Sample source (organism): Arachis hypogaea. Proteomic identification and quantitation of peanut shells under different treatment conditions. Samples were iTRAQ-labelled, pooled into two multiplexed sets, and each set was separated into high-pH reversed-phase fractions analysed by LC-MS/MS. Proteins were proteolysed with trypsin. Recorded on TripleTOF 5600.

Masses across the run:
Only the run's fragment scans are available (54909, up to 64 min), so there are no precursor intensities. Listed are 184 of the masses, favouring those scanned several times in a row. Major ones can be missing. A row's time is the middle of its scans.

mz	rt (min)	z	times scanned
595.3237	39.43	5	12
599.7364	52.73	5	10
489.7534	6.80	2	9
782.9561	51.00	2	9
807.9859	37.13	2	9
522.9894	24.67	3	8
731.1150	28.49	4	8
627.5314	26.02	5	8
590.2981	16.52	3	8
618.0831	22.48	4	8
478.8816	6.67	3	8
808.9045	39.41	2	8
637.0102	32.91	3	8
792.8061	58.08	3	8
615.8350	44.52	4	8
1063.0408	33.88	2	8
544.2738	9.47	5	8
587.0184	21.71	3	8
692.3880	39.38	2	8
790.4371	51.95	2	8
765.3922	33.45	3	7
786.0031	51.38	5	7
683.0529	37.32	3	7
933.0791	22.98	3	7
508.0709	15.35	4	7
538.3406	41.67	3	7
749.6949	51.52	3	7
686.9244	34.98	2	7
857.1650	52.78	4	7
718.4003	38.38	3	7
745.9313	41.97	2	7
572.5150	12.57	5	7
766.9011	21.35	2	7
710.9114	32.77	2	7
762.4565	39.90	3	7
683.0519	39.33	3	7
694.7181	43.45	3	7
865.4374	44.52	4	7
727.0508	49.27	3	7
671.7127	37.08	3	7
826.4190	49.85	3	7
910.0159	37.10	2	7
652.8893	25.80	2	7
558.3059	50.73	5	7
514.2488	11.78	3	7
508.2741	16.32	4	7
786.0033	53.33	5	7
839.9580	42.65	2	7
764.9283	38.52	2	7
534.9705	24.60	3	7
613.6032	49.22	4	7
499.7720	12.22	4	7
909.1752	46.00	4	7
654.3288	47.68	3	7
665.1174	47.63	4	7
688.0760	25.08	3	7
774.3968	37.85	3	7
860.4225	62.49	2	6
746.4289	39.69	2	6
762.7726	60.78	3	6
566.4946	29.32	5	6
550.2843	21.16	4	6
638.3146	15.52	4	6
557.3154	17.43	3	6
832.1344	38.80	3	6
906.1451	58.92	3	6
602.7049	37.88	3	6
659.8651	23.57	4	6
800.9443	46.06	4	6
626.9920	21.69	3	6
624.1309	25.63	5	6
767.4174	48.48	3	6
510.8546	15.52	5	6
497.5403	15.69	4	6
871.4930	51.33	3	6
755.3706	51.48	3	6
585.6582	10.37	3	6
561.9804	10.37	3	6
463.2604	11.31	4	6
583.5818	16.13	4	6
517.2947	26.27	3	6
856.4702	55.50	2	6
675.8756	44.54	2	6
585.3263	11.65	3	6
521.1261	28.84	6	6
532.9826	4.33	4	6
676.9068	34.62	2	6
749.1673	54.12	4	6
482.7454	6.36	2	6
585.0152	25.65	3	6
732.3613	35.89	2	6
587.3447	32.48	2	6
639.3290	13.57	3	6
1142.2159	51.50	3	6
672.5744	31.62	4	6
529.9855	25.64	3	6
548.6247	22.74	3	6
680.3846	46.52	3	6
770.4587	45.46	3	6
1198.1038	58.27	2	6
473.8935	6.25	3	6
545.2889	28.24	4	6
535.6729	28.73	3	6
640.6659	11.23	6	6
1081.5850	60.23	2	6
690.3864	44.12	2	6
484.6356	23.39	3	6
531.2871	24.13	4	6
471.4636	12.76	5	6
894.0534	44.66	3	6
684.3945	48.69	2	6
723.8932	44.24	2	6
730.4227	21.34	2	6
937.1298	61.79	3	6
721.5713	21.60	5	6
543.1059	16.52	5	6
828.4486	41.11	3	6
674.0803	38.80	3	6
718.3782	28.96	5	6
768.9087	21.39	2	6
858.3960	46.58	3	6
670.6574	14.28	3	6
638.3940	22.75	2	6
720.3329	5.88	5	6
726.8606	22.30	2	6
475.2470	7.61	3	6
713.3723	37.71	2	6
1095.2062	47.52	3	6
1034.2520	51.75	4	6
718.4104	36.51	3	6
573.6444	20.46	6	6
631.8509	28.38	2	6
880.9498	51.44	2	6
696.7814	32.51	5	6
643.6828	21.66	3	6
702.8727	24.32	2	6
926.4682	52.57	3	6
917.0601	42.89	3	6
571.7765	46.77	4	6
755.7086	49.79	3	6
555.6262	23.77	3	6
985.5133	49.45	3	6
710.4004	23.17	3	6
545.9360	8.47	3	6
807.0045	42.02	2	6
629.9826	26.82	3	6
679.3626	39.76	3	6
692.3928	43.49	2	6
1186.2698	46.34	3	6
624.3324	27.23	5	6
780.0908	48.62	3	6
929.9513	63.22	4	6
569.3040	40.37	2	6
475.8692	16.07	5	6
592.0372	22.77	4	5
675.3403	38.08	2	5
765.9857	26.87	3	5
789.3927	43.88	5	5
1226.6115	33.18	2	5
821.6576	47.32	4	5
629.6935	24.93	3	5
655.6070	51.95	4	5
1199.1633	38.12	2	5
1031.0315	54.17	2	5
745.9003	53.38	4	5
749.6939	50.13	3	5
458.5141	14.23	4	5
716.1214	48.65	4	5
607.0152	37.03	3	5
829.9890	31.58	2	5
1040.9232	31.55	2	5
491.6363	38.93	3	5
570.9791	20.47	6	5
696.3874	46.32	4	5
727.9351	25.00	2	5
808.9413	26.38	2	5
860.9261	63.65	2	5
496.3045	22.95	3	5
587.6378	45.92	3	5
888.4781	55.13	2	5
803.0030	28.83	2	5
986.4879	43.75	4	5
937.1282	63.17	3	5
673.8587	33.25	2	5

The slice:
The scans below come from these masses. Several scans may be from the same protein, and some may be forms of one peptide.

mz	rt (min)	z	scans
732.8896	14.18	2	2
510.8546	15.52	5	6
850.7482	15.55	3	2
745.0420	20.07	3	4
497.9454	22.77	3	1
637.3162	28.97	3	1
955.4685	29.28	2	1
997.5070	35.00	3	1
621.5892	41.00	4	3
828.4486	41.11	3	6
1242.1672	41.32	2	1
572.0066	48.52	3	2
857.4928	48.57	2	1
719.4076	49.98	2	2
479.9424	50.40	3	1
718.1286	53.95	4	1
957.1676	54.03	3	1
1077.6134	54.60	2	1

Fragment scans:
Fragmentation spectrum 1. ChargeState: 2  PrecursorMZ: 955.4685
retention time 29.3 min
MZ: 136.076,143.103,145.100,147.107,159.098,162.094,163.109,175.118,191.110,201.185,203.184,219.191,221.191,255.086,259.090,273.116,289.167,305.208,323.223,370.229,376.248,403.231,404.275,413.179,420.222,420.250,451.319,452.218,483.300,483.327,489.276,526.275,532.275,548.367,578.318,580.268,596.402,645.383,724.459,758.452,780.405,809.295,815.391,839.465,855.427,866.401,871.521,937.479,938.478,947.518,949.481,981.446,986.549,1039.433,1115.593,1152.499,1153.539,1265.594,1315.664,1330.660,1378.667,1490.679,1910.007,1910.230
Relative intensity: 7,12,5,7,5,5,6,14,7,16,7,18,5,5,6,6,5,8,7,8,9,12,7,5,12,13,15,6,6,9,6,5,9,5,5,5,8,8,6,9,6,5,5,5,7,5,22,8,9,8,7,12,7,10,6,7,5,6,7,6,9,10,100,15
Peaks accounted for: 175.118 -> y1, 403.231 -> y3, 532.275 -> y4, 758.452 -> y6, 871.521 -> y7, 986.549 -> y8, 1115.593 -> y9, 1330.660 -> y11, 580.268 -> b2, 1039.433 -> b6, 1152.499 -> b7, 1265.594 -> b8, 1378.667 -> b9, 273.116 -> y2-NH3, 1490.679 -> b10-NH3
Call: (itraq8)-DC(cam)SQEDLLIEIDR 99%
From: Methyltransferase (Ahy_A09g043400, A0A445BI49)

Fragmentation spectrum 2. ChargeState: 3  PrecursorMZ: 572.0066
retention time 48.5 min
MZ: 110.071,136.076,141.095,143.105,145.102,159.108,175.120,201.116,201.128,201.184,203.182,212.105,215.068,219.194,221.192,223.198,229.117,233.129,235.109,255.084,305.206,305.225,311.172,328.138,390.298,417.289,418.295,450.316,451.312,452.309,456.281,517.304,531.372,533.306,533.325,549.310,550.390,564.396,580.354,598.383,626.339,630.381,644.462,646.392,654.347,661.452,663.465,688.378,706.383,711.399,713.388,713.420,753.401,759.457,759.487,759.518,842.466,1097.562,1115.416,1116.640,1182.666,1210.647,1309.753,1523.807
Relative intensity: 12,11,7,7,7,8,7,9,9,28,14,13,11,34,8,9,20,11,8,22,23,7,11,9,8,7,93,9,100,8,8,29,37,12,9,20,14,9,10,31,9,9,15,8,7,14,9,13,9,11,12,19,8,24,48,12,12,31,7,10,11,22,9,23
Peaks accounted for: 451.312 -> y1, 598.383 -> y2, 418.295 -> b1, 531.372 -> b2, 644.462 -> b3, 759.487 -> b4, 1116.640 -> b7, 390.298 -> a1
Call: (itraq8)-LILDIEDFK(itraq8) 99%
From: biotin carboxylase (Ahy_A05g023388, A0A445D367)

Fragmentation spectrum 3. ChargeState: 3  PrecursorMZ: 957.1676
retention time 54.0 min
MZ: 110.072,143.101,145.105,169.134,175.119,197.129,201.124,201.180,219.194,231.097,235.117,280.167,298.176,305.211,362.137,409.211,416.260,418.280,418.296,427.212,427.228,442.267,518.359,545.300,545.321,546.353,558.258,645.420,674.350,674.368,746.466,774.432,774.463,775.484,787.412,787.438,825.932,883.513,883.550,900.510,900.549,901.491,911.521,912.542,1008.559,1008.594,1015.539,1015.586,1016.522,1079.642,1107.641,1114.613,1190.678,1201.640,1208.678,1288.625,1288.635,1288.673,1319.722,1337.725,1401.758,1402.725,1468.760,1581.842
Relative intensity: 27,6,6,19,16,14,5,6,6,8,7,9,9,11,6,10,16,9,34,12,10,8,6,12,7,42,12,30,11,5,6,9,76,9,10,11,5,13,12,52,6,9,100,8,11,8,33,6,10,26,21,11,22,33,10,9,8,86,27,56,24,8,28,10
Peaks accounted for: 175.119 -> y1, 416.260 -> y3, 545.300 -> y4, 674.350 -> y5, 787.438 -> y6, 900.510 -> y7, 1015.539 -> y8, 1114.613 -> y9, 1201.640 -> y10, 1288.673 -> y11, 1401.758 -> y12, 418.296 -> b1, 546.353 -> b2, 645.420 -> b3, 774.463 -> b4, 911.521 -> b5, 1107.641 -> b7, 1208.678 -> b8, 1337.725 -> b9, 1468.760 -> b10, 1581.842 -> b11, 545.321 -> b7-H2O++, 1190.678 -> b8-H2O, 1319.722 -> b9-H2O, 825.932 -> b12-H2O++, 518.359 -> a2, 746.466 -> a4, 1079.642 -> a7, 169.134 -> int(PV-CO), 197.129 -> int(PV), 201.124 -> int(VT), 231.097 -> int(TE), 235.117 -> int(HP), 280.167 -> int(PVT-H2O), 298.176 -> int(PVT), 362.137 -> int(TEM), 558.258 -> int(PVTEM), 110.072 -> imm. H, 305.211 -> whole tag
Call: (itraq8)-IQVEHPVTEMISSVDLIEEQIR 99%
From: biotin carboxylase (Ahy_A05g023388, A0A445D367)

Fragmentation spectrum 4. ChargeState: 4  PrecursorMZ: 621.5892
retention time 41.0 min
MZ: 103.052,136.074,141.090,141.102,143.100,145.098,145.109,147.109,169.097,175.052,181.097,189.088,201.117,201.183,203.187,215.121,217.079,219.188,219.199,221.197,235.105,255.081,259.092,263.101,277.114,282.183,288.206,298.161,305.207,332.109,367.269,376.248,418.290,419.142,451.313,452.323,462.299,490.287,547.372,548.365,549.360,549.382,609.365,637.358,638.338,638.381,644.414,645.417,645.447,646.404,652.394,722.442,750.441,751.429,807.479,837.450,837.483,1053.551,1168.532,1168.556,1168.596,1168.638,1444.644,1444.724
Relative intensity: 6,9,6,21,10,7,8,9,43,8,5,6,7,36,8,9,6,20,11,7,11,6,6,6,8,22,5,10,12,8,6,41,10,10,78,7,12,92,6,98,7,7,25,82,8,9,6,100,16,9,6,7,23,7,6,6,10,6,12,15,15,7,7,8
Peaks accounted for: 451.313 -> y1, 548.365 -> y2, 645.417 -> y3, 376.248 -> b1, 490.287 -> b2, 637.358 -> b3, 750.441 -> b4, 837.483 -> b5, 1053.551 -> b7, 1168.596 -> b8, 462.299 -> a2, 609.365 -> a3, 722.442 -> a4, 141.102 -> int(PA-CO), 169.097 -> int(PA), 217.079 -> int(SE), 235.105 -> int(DF-CO), 263.101 -> int(DF), 332.109 -> int(SED)
Call: (itraq8)-ANFLSSEDFEPALIPPK(itraq8) 99%
From: Calnexin homolog (Ahy_A03g012339, A0A445DT61)

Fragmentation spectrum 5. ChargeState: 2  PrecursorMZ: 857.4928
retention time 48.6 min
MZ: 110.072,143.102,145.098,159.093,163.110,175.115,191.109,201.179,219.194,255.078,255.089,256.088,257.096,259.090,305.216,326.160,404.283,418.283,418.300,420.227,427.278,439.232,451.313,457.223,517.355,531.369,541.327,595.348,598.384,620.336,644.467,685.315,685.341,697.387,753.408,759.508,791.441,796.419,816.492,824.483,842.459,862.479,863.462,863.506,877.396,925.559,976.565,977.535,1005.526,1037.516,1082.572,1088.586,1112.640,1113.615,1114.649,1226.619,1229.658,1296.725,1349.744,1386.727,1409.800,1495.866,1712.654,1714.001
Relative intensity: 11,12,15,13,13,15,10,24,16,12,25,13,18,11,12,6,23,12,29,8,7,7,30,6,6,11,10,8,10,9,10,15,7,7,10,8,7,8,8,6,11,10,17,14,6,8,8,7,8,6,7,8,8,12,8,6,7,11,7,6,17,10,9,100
Same neutral mass as scan 2, in a different charge state and at about the same time. Recurring here: that scan's b1, b3, y1 and y2.
Peaks accounted for: 451.313 -> y1, 598.384 -> y2, 842.459 -> y4, 1296.725 -> y8, 418.300 -> b1, 644.467 -> b3
Call: (itraq8)-LILDIEDFK(itraq8) 90%
From: biotin carboxylase (Ahy_A05g023388, A0A445D367)

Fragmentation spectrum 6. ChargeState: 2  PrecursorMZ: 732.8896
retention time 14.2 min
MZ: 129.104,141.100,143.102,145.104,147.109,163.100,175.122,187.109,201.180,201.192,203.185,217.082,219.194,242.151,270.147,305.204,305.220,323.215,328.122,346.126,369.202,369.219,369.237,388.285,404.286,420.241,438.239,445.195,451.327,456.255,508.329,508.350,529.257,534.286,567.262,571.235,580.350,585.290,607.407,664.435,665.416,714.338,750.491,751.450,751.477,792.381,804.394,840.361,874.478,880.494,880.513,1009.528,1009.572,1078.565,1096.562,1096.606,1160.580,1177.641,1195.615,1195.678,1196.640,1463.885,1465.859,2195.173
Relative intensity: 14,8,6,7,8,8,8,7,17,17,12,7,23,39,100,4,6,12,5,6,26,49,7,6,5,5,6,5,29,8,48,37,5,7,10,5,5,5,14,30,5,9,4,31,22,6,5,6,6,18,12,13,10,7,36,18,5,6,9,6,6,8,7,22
Peaks accounted for: 451.327 -> y1, 508.350 -> y2, 607.407 -> y3, 664.435 -> y4, 751.450 -> y5, 880.513 -> y6, 1009.528 -> y7, 1096.562 -> y8, 1195.678 -> y9, 270.147 -> b3, 369.219 -> b4, 456.255 -> b5, 585.290 -> b6, 714.338 -> b7, 1078.565 -> y8-H2O, 1177.641 -> y9-H2O, 438.239 -> b5-H2O, 840.361 -> b9-H2O, 242.151 -> a3, 187.109 -> int(VS), 217.082 -> int(SE), 346.126 -> int(SEE), 445.195 -> int(VSEE)
Call: (ac)-AGVVSEESGVGK(itraq8) 99%
From: MATH domain-containing protein (Ahy_A09g043084, A0A445BHH6)

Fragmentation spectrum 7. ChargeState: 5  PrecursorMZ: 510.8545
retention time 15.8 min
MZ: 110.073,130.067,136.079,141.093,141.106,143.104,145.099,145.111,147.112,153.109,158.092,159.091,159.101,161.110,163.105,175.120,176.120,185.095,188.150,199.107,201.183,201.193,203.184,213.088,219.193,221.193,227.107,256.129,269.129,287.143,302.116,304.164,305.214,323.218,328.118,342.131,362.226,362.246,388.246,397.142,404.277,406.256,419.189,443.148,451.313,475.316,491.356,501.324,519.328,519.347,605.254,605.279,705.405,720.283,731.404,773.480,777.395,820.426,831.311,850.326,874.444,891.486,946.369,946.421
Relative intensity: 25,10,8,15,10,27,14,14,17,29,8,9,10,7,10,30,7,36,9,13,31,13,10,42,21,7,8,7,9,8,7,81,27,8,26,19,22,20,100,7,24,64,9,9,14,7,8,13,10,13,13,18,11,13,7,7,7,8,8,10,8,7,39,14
Peaks accounted for: 175.120 -> y1, 304.164 -> y2, 419.189 -> y3, 605.279 -> y4, 720.283 -> y5, 406.256 -> b1, 519.347 -> b2, 158.092 -> y1-NH3, 831.311 -> y6-H2O, 501.324 -> b2-H2O, 491.356 -> a2, 328.118 -> int(DPD), 342.131 -> int(PED), 159.091 -> imm. W, 305.214 -> whole tag
Call: (itraq8)-TIPDPDDNK(itraq8)PEDWDER 90%
From: Calnexin homolog (Ahy_A03g012339, A0A445DT61)

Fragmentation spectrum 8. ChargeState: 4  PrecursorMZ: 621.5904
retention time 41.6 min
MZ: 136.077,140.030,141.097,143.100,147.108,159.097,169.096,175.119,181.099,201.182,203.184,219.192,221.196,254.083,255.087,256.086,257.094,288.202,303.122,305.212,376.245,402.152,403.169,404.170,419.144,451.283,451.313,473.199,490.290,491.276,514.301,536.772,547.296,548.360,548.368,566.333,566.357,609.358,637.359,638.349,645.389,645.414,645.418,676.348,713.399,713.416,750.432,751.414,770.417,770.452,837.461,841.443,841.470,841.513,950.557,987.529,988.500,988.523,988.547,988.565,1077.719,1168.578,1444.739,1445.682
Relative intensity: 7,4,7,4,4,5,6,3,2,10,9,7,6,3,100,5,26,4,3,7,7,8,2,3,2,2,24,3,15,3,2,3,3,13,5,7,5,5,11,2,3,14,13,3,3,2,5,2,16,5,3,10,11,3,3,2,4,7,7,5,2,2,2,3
The same precursor as scan 4. Shared peaks include scan 4's b1, b2, b3, b4, b8, y1, y2 and y3.
Peaks accounted for: 451.313 -> y1, 548.368 -> y2, 645.418 -> y3, 376.245 -> b1, 490.290 -> b2, 637.359 -> b3, 750.432 -> b4, 837.461 -> b5, 1168.578 -> b8, 988.547 -> y15-H2O++, 609.358 -> a3, 305.212 -> whole tag
Call: (itraq8)-ANFLSSEDFEPALIPPK(itraq8) 99%
From: Calnexin homolog (Ahy_A03g012339, A0A445DT61)

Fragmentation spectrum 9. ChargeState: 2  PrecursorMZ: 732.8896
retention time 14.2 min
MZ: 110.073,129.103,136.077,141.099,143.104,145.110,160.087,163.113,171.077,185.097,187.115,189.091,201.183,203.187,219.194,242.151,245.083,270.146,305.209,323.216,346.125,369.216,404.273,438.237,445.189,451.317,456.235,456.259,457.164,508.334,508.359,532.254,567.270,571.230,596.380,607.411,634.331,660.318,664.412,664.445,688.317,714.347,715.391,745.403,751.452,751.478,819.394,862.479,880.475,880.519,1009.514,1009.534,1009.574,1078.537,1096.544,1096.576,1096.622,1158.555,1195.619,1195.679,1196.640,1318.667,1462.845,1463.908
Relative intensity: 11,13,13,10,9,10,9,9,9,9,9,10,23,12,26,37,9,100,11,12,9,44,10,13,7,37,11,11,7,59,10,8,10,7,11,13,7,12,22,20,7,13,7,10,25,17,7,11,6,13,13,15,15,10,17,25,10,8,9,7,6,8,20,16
The same precursor as scan 6 and at about the same time. Shared peaks include scan 6's b3, b4, y1, y3, y5, y6, y7 and y8.
Peaks accounted for: 451.317 -> y1, 508.334 -> y2, 607.411 -> y3, 751.452 -> y5, 880.519 -> y6, 1009.534 -> y7, 1096.576 -> y8, 171.077 -> b2, 270.146 -> b3, 369.216 -> b4, 862.479 -> y6-H2O, 438.237 -> b5-H2O, 567.270 -> b6-H2O, 242.151 -> a3, 346.125 -> int(SEE)
Call: (ac)-AGVVSEESGVGK(itraq8) 99%
From: MATH domain-containing protein (Ahy_A09g043084, A0A445BHH6)

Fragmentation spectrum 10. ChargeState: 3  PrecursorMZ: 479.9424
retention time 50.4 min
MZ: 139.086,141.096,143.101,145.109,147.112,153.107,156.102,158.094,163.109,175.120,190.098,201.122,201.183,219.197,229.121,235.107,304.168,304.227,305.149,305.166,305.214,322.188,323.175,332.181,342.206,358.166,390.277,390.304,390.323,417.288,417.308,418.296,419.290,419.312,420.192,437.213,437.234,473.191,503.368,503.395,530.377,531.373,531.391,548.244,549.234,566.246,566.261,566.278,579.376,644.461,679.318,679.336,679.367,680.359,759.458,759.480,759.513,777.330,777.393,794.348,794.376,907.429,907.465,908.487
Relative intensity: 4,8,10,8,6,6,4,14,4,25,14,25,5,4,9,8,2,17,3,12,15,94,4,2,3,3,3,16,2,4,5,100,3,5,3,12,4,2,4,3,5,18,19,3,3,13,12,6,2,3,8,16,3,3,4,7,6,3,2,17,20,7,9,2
Peaks accounted for: 175.120 -> y1, 322.188 -> y2, 437.213 -> y3, 566.261 -> y4, 679.336 -> y5, 794.376 -> y6, 907.465 -> y7, 418.296 -> b1, 531.373 -> b2, 644.461 -> b3, 759.480 -> b4, 158.094 -> y1-NH3, 305.166 -> y2-NH3, 420.192 -> y3-NH3, 548.244 -> y4-H2O, 549.234 -> y4-NH3, 777.330 -> y6-NH3, 390.304 -> a1, 503.395 -> a2, 473.191 -> int(DIED), 305.214 -> whole tag
Call: (itraq8)-LILDIEDFR 99%
From: a variant or close relative of biotin carboxylase (Ahy_A05g023388, A0A445D367)

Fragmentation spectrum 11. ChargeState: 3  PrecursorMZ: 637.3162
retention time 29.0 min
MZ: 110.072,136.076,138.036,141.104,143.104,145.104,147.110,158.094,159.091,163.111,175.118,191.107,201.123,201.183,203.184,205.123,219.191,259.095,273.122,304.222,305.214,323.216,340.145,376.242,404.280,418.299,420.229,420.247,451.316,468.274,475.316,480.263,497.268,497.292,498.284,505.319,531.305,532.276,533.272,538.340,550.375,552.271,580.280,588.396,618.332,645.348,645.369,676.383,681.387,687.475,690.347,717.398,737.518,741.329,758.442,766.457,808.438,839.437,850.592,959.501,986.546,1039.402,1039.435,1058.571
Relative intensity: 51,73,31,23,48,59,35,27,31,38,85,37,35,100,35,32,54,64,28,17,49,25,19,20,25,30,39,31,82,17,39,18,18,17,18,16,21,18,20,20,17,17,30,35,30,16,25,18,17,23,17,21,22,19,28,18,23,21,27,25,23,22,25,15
The same neutral mass as scan 1, in a different charge state and at about the same time. Shared peaks include that scan's b2, b6, y1, y4, y6 and y8.
Peaks accounted for: 175.118 -> y1, 532.276 -> y4, 645.348 -> y5, 758.442 -> y6, 986.546 -> y8, 420.247 -> b1, 580.280 -> b2, 1039.435 -> b6, 158.094 -> y1-NH3, 273.122 -> y2-NH3, 552.271 -> a2, 305.214 -> whole tag
Call: (itraq8)-DC(cam)SQEDLLIEIDR 99%
From: Methyltransferase (Ahy_A09g043400, A0A445BI49)

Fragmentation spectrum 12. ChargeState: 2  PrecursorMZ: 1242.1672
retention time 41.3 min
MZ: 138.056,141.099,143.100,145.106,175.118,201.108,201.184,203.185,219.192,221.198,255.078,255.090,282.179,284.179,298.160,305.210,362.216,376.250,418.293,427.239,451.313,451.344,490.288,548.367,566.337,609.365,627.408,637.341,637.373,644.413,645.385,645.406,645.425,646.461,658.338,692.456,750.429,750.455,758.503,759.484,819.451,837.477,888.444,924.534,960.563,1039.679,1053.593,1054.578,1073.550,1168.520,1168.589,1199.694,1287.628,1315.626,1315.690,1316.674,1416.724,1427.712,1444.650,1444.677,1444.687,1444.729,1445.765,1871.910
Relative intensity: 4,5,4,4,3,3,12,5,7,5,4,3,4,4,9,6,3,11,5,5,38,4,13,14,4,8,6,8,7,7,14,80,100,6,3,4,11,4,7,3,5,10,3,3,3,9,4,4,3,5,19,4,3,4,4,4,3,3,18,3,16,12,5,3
Same neutral mass as scan 4, in a different charge state and at about the same time. Recurring here: scan 4's b2, b3, b4, b5, b8, y1, y2 and y3.
Peaks accounted for: 451.313 -> y1, 548.367 -> y2, 645.425 -> y3, 758.503 -> y4, 1039.679 -> y7, 1054.578 -> y16++, 376.250 -> b1, 490.288 -> b2, 637.373 -> b3, 750.455 -> b4, 837.477 -> b5, 1168.589 -> b8, 1315.626 -> b9, 1444.687 -> b10, 627.408 -> y3-H2O, 819.451 -> b5-H2O, 609.365 -> a3, 282.179 -> int(PAL), 305.210 -> whole tag
Call: (itraq8)-ANFLSSEDFEPALIPPK(itraq8) 99%
From: Calnexin homolog (Ahy_A03g012339, A0A445DT61)

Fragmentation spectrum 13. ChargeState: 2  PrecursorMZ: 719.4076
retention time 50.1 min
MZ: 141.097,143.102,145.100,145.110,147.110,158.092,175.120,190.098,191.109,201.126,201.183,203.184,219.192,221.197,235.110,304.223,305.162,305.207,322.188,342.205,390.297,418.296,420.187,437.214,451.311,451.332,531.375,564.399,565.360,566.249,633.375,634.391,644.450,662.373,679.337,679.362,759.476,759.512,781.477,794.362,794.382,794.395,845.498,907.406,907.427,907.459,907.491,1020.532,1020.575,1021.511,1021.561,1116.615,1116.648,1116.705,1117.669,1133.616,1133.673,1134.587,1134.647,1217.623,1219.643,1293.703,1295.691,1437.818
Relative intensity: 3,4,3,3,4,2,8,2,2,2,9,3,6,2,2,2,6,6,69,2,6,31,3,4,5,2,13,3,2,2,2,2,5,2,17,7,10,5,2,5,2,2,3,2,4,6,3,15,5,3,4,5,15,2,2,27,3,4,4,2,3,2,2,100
Same neutral mass as scan 10, at another charge and at about the same time. Recurring here: that scan's b2, y1, y2, y3, y4, y5, y6 and y7.
Peaks accounted for: 175.120 -> y1, 322.188 -> y2, 437.214 -> y3, 566.249 -> y4, 679.337 -> y5, 794.362 -> y6, 907.459 -> y7, 1020.532 -> y8, 418.296 -> b1, 531.375 -> b2, 1116.648 -> b7, 158.092 -> y1-NH3, 305.162 -> y2-NH3, 420.187 -> y3-NH3, 390.297 -> a1, 1437.818 -> parent
Call: (itraq8)-LILDIEDFR 99%
From: a variant or close relative of biotin carboxylase (Ahy_A05g023388, A0A445D367)

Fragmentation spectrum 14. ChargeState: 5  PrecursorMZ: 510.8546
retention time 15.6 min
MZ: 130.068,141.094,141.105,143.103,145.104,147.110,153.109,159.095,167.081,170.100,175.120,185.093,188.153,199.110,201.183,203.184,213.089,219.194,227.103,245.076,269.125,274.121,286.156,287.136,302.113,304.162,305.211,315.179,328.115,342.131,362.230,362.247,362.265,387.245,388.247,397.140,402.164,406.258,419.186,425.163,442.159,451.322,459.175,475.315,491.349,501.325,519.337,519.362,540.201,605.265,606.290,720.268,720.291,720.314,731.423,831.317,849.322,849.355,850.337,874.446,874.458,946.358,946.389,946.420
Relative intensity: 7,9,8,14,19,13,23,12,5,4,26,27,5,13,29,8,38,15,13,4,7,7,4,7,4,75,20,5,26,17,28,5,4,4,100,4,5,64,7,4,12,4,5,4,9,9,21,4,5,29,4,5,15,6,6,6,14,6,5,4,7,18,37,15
Same precursor as scan 7 and at about the same time. The peaks in common include that scan's b1, b2, y1, y2, y3, y4 and y5.
Peaks accounted for: 175.120 -> y1, 304.162 -> y2, 419.186 -> y3, 605.265 -> y4, 720.291 -> y5, 849.322 -> y6, 946.389 -> y7, 406.258 -> b1, 519.337 -> b2, 731.423 -> b4, 286.156 -> y2-H2O, 287.136 -> y2-NH3, 402.164 -> y3-NH3, 831.317 -> y6-H2O, 501.325 -> b2-H2O, 491.349 -> a2, 328.115 -> int(DPD), 342.131 -> int(PED), 425.163 -> int(PDPD), 874.458 -> int(PDDNK(itraq8)), 305.211 -> whole tag
Call: (itraq8)-TIPDPDDNK(itraq8)PEDWDER 99%
From: Calnexin homolog (Ahy_A03g012339, A0A445DT61)

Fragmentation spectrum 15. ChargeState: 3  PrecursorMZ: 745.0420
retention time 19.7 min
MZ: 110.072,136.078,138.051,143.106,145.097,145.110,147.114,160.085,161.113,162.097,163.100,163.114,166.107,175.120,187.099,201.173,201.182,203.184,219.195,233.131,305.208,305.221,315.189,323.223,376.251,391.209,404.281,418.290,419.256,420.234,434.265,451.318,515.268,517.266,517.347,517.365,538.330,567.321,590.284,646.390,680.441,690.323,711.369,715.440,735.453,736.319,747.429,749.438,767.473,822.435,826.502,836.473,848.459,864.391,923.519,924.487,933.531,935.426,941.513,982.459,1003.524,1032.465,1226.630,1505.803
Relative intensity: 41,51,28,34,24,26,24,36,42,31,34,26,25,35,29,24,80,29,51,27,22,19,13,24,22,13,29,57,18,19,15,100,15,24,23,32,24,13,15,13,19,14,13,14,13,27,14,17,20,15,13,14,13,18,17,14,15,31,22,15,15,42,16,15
Peaks accounted for: 175.120 -> y1, 864.391 -> y9, 935.426 -> y10, 1032.465 -> y11, 690.323 -> y14++, 418.290 -> b1, 517.365 -> b2, 680.441 -> b3, 767.473 -> b4, 941.513 -> b6, 749.438 -> b4-H2O, 836.473 -> b5-H2O, 923.519 -> b6-H2O, 136.078 -> imm. Y
Call: (itraq8)-IVYSSSPYPAQGGGGGFER 99%
From: Putative leucine-rich repeat receptor-like protein kinase (Ahy_B09g099871, A0A444XW44)

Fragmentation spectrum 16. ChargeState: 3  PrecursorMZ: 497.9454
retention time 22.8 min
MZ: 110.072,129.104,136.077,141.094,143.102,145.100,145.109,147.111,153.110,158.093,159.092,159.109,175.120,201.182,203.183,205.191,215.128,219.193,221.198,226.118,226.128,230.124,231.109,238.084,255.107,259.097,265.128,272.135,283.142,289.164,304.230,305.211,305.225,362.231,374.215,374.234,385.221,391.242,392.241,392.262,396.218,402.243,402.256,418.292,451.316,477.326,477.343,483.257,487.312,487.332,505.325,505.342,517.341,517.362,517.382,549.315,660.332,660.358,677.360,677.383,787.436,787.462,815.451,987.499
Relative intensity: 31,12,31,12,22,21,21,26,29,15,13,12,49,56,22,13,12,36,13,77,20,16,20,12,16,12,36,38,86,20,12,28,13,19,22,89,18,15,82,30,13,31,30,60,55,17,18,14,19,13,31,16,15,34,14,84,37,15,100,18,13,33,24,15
Peaks accounted for: 175.120 -> y1, 289.164 -> y2, 402.243 -> y3, 549.315 -> y4, 677.383 -> y5, 987.499 -> y9, 392.241 -> b1, 505.325 -> b2, 815.451 -> b6, 158.093 -> y1-NH3, 272.135 -> y2-NH3, 385.221 -> y3-NH3, 660.358 -> y5-NH3, 487.312 -> b2-H2O, 477.326 -> a2, 787.462 -> a6, 305.211 -> whole tag
Call: (itraq8)-SIGN(-nh3)GVQFLNR 35%
From: Sucrose synthase (Ahy_B04g068888, A0A444ZAX5), if the peptide is right

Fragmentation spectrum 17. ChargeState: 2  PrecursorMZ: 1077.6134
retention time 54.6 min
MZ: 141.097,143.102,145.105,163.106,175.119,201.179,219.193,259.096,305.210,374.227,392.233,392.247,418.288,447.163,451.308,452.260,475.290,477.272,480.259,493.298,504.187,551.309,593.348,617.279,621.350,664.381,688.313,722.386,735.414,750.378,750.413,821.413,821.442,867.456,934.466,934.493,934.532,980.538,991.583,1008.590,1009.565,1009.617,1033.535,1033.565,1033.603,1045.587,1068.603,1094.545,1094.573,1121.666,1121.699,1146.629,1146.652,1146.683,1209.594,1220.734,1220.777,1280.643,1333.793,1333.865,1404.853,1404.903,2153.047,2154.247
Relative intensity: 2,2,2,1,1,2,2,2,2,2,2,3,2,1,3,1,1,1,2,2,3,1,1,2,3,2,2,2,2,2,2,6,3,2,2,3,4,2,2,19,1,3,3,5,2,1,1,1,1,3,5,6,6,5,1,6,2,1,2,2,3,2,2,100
Peaks accounted for: 175.119 -> y1, 1008.590 -> y9, 1121.699 -> y10, 1220.734 -> y11, 1404.853 -> y13, 392.247 -> b1, 493.298 -> b2, 621.350 -> b3, 821.442 -> b5, 934.532 -> b6, 1033.565 -> b7, 1146.652 -> b8, 991.583 -> y9-NH3, 475.290 -> b2-H2O, 593.348 -> a3, 2154.247 -> parent, 480.259 -> int(PPWV), 664.381 -> int(PPWVAL), 305.210 -> whole tag
Call: (itraq8)-STQEAIVLPPWVALAVR 99%
From: Sucrose synthase (Ahy_B04g068888, A0A444ZAX5)

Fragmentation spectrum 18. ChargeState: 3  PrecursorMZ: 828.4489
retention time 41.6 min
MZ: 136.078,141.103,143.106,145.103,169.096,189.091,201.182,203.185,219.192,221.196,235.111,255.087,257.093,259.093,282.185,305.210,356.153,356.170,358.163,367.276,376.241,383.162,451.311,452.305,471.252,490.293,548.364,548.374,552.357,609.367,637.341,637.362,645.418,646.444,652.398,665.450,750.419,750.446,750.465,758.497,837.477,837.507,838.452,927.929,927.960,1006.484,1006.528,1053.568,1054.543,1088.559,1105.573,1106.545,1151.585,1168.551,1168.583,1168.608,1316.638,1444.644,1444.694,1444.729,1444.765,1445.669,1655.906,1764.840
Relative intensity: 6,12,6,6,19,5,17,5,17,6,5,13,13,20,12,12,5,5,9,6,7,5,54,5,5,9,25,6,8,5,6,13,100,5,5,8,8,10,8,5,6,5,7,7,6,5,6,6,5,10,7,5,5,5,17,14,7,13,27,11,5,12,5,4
The same neutral mass as scan 4, at another charge. Recurring here: scan 4's b3, b4, b5, b7, b8, y1, y2 and y3.
Peaks accounted for: 451.311 -> y1, 548.374 -> y2, 645.418 -> y3, 758.497 -> y4, 490.293 -> b2, 637.362 -> b3, 750.446 -> b4, 837.477 -> b5, 1053.568 -> b7, 1168.583 -> b8, 1444.694 -> b10, 609.367 -> a3, 305.210 -> whole tag
Call: (itraq8)-ANFLSSEDFEPALIPPK(itraq8) 99%
From: Calnexin homolog (Ahy_A03g012339, A0A445DT61)

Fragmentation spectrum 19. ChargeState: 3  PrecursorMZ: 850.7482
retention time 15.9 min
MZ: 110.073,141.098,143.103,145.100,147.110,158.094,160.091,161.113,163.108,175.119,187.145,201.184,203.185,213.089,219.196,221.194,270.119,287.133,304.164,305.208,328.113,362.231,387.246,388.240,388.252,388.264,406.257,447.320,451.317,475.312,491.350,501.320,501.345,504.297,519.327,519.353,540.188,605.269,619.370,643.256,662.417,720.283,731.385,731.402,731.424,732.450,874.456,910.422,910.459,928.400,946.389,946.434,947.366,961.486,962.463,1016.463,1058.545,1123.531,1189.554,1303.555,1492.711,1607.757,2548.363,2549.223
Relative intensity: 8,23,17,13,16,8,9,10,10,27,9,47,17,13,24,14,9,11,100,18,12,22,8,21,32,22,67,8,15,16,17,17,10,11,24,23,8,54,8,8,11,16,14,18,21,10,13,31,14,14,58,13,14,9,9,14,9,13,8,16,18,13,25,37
The same neutral mass as scan 7, at another charge and at about the same time. Shared peaks include scan 7's b1, y1, y2 and y4.
Peaks accounted for: 175.119 -> y1, 304.164 -> y2, 605.269 -> y4, 946.389 -> y7, 1607.757 -> y10, 910.422 -> y12++, 1016.463 -> y14++, 406.257 -> b1, 731.424 -> b4, 1058.545 -> b7, 158.094 -> y1-NH3, 287.133 -> y2-NH3, 491.350 -> a2, 328.113 -> int(DPD), 874.456 -> int(PDDNK(itraq8))
Call: (itraq8)-TIPDPDDNK(itraq8)PEDWDER 99%
From: Calnexin homolog (Ahy_A03g012339, A0A445DT61)

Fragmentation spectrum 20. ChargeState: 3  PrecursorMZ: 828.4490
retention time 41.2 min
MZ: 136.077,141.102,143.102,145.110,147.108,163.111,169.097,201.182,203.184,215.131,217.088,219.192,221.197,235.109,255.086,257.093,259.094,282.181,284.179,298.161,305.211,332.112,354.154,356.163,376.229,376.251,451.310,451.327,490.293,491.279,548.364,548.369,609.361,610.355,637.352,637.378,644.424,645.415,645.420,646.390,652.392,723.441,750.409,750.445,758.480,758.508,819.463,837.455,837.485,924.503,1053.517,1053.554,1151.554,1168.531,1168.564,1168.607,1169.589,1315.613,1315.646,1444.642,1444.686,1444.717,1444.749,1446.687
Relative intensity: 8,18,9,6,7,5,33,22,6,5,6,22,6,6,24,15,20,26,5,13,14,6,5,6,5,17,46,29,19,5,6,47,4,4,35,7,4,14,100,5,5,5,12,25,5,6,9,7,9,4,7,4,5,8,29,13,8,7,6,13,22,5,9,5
The same precursor as scan 18 and at about the same time. Recurring here: that scan's b5, b7, b8, b10, y1, y2, y3 and y4.
Peaks accounted for: 451.310 -> y1, 548.369 -> y2, 645.420 -> y3, 758.508 -> y4, 376.251 -> b1, 490.293 -> b2, 637.352 -> b3, 750.445 -> b4, 837.485 -> b5, 924.503 -> b6, 1053.554 -> b7, 1168.564 -> b8, 1315.646 -> b9, 1444.686 -> b10, 819.463 -> b5-H2O, 1151.554 -> b8-NH3, 609.361 -> a3, 141.102 -> int(PA-CO), 169.097 -> int(PA), 282.181 -> int(PAL), 305.211 -> whole tag
Call: (itraq8)-ANFLSSEDFEPALIPPK(itraq8) 99%
From: Calnexin homolog (Ahy_A03g012339, A0A445DT61)

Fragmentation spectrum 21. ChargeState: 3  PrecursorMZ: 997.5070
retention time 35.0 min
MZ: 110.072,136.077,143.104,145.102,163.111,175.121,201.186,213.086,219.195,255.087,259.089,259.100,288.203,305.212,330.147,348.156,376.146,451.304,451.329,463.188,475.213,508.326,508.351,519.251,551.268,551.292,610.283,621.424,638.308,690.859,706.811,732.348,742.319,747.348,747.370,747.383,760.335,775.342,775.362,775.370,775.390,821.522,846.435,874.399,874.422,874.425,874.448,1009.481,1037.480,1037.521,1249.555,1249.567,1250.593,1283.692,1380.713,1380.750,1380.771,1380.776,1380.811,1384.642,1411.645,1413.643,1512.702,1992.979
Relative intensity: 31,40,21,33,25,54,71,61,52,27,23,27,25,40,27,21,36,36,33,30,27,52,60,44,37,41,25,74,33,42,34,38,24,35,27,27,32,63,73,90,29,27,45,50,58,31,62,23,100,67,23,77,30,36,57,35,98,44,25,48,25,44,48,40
Peaks accounted for: 621.424 -> y3, 1283.692 -> y9, 1380.771 -> y10, 638.308 -> b3, 775.370 -> b4, 874.448 -> b5, 1037.521 -> b6, 519.251 -> b6++, 1249.567 -> b8, 747.348 -> b10-H2O++, 747.370 -> a4, 348.156 -> int(PSY), 110.072 -> imm. H, 136.077 -> imm. Y, 305.212 -> whole tag
Call: (itraq8)-MDSHVYPDYVVPPSYDSLLGK(itraq8) 90%
From: biotin carboxylase (Ahy_A05g023388, A0A445D367)

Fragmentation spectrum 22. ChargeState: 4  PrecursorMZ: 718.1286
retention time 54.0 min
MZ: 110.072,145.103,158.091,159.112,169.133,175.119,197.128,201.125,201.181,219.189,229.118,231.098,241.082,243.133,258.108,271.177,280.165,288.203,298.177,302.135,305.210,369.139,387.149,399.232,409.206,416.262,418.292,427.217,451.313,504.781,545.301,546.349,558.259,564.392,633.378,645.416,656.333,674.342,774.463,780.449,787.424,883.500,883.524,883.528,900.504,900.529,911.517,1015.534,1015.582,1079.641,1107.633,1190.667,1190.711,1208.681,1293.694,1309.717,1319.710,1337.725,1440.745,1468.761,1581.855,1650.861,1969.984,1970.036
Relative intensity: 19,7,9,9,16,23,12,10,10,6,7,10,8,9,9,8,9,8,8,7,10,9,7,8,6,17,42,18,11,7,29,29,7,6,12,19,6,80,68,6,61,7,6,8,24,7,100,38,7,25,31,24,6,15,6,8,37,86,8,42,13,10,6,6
Same neutral mass as scan 3, at another charge and at about the same time. Recurring here: scan 3's b11, y1, y3, y4, y5, y6, y7 and y8.
Peaks accounted for: 175.119 -> y1, 288.203 -> y2, 416.262 -> y3, 545.301 -> y4, 674.342 -> y5, 787.424 -> y6, 900.504 -> y7, 1015.534 -> y8, 418.292 -> b1, 546.349 -> b2, 645.416 -> b3, 774.463 -> b4, 911.517 -> b5, 504.781 -> b6++, 1107.633 -> b7, 1208.681 -> b8, 1337.725 -> b9, 1468.761 -> b10, 1581.855 -> b11, 1970.036 -> b15, 158.091 -> y1-NH3, 271.177 -> y2-NH3, 399.232 -> y3-NH3, 656.333 -> y5-H2O, 1190.667 -> b8-H2O, 1319.710 -> b9-H2O, 1650.861 -> b12-H2O, 883.524 -> a5, 1079.641 -> a7, 169.133 -> int(PV-CO), 197.128 -> int(PV), 229.118 -> int(VE), 231.098 -> int(TE), 243.133 -> int(IE), 258.108 -> int(EQ), 369.139 -> int(EEQ-H2O), 387.149 -> int(EEQ), 427.217 -> int(PVTE), 558.259 -> int(PVTEM), 110.072 -> imm. H, 305.210 -> whole tag
Call: (itraq8)-IQVEHPVTEMISSVDLIEEQIR 99%
From: biotin carboxylase (Ahy_A05g023388, A0A445D367)

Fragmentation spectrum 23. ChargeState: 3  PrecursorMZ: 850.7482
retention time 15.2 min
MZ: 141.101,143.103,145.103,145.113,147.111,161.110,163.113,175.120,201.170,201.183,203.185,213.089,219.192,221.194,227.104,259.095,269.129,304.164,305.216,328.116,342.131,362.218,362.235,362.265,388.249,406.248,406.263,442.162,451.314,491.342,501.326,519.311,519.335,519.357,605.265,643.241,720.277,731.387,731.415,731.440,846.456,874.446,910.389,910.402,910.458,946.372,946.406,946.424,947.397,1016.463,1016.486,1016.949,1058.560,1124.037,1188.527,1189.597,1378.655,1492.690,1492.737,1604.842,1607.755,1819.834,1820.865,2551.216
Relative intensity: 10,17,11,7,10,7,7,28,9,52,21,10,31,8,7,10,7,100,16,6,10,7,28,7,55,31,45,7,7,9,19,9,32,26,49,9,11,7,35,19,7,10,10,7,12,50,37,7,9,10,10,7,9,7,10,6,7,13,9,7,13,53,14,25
The same precursor as scan 19. The peaks in common include that scan's b1, b4, y1, y2, y4, y7, y10 and y14++.
Peaks accounted for: 175.120 -> y1, 304.164 -> y2, 605.265 -> y4, 946.406 -> y7, 1492.737 -> y9, 1607.755 -> y10, 1819.834 -> y12, 1016.463 -> y14++, 406.263 -> b1, 519.335 -> b2, 731.415 -> b4, 1604.842 -> b9, 1124.037 -> b14++, 501.326 -> b2-H2O, 491.342 -> a2, 328.116 -> int(DPD), 342.131 -> int(PED)
Call: (itraq8)-TIPDPDDNK(itraq8)PEDWDER 99%
From: Calnexin homolog (Ahy_A03g012339, A0A445DT61)

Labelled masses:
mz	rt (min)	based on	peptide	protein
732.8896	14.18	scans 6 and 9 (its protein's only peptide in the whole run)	(ac)-AGVVSEESGVGK(itraq8)	MATH domain-containing protein (A0A445BHH6) (rests on one peptide)
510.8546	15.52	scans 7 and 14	(itraq8)-TIPDPDDNK(itraq8)PEDWDER	Calnexin homolog (A0A445DT61)
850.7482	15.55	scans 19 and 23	(itraq8)-TIPDPDDNK(itraq8)PEDWDER	Calnexin homolog (A0A445DT61)
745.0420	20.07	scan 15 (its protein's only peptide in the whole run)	(itraq8)-IVYSSSPYPAQGGGGGFER	Putative leucine-rich repeat receptor-like protein kinase (A0A444XW44) (rests on one peptide)
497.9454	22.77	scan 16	(itraq8)-SIGN(-nh3)GVQFLNR (only a guess)	Sucrose synthase (A0A444ZAX5), if the peptide is right
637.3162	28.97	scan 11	(itraq8)-DC(cam)SQEDLLIEIDR	Methyltransferase (A0A445BI49)
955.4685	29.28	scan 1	(itraq8)-DC(cam)SQEDLLIEIDR	Methyltransferase (A0A445BI49)
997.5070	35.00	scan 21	(itraq8)-MDSHVYPDYVVPPSYDSLLGK(itraq8)	biotin carboxylase (A0A445D367)
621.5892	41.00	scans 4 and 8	(itraq8)-ANFLSSEDFEPALIPPK(itraq8)	Calnexin homolog (A0A445DT61)
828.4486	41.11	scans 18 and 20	(itraq8)-ANFLSSEDFEPALIPPK(itraq8)	Calnexin homolog (A0A445DT61)
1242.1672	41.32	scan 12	(itraq8)-ANFLSSEDFEPALIPPK(itraq8)	Calnexin homolog (A0A445DT61)
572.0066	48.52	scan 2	(itraq8)-LILDIEDFK(itraq8)	biotin carboxylase (A0A445D367)
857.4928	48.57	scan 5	(itraq8)-LILDIEDFK(itraq8)	biotin carboxylase (A0A445D367)
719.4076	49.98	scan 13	(itraq8)-LILDIEDFR	a variant or close relative of biotin carboxylase (A0A445D367)
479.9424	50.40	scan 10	(itraq8)-LILDIEDFR	a variant or close relative of biotin carboxylase (A0A445D367)
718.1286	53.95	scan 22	(itraq8)-IQVEHPVTEMISSVDLIEEQIR	biotin carboxylase (A0A445D367)
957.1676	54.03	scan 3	(itraq8)-IQVEHPVTEMISSVDLIEEQIR	biotin carboxylase (A0A445D367)
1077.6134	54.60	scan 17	(itraq8)-STQEAIVLPPWVALAVR	Sucrose synthase (A0A444ZAX5)

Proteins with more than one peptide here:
- Scans 2, 3, 5, 10, 13, 21 and 22: 4 peptides of biotin carboxylase (Ahy_A05g023388, A0A445D367) or of its close relatives.
- Scans 4, 7, 8, 12, 14, 18, 19, 20 and 23: 2 peptides of Calnexin homolog (Ahy_A03g012339, A0A445DT61). These scans cover residues 211-243 of its 542 residues.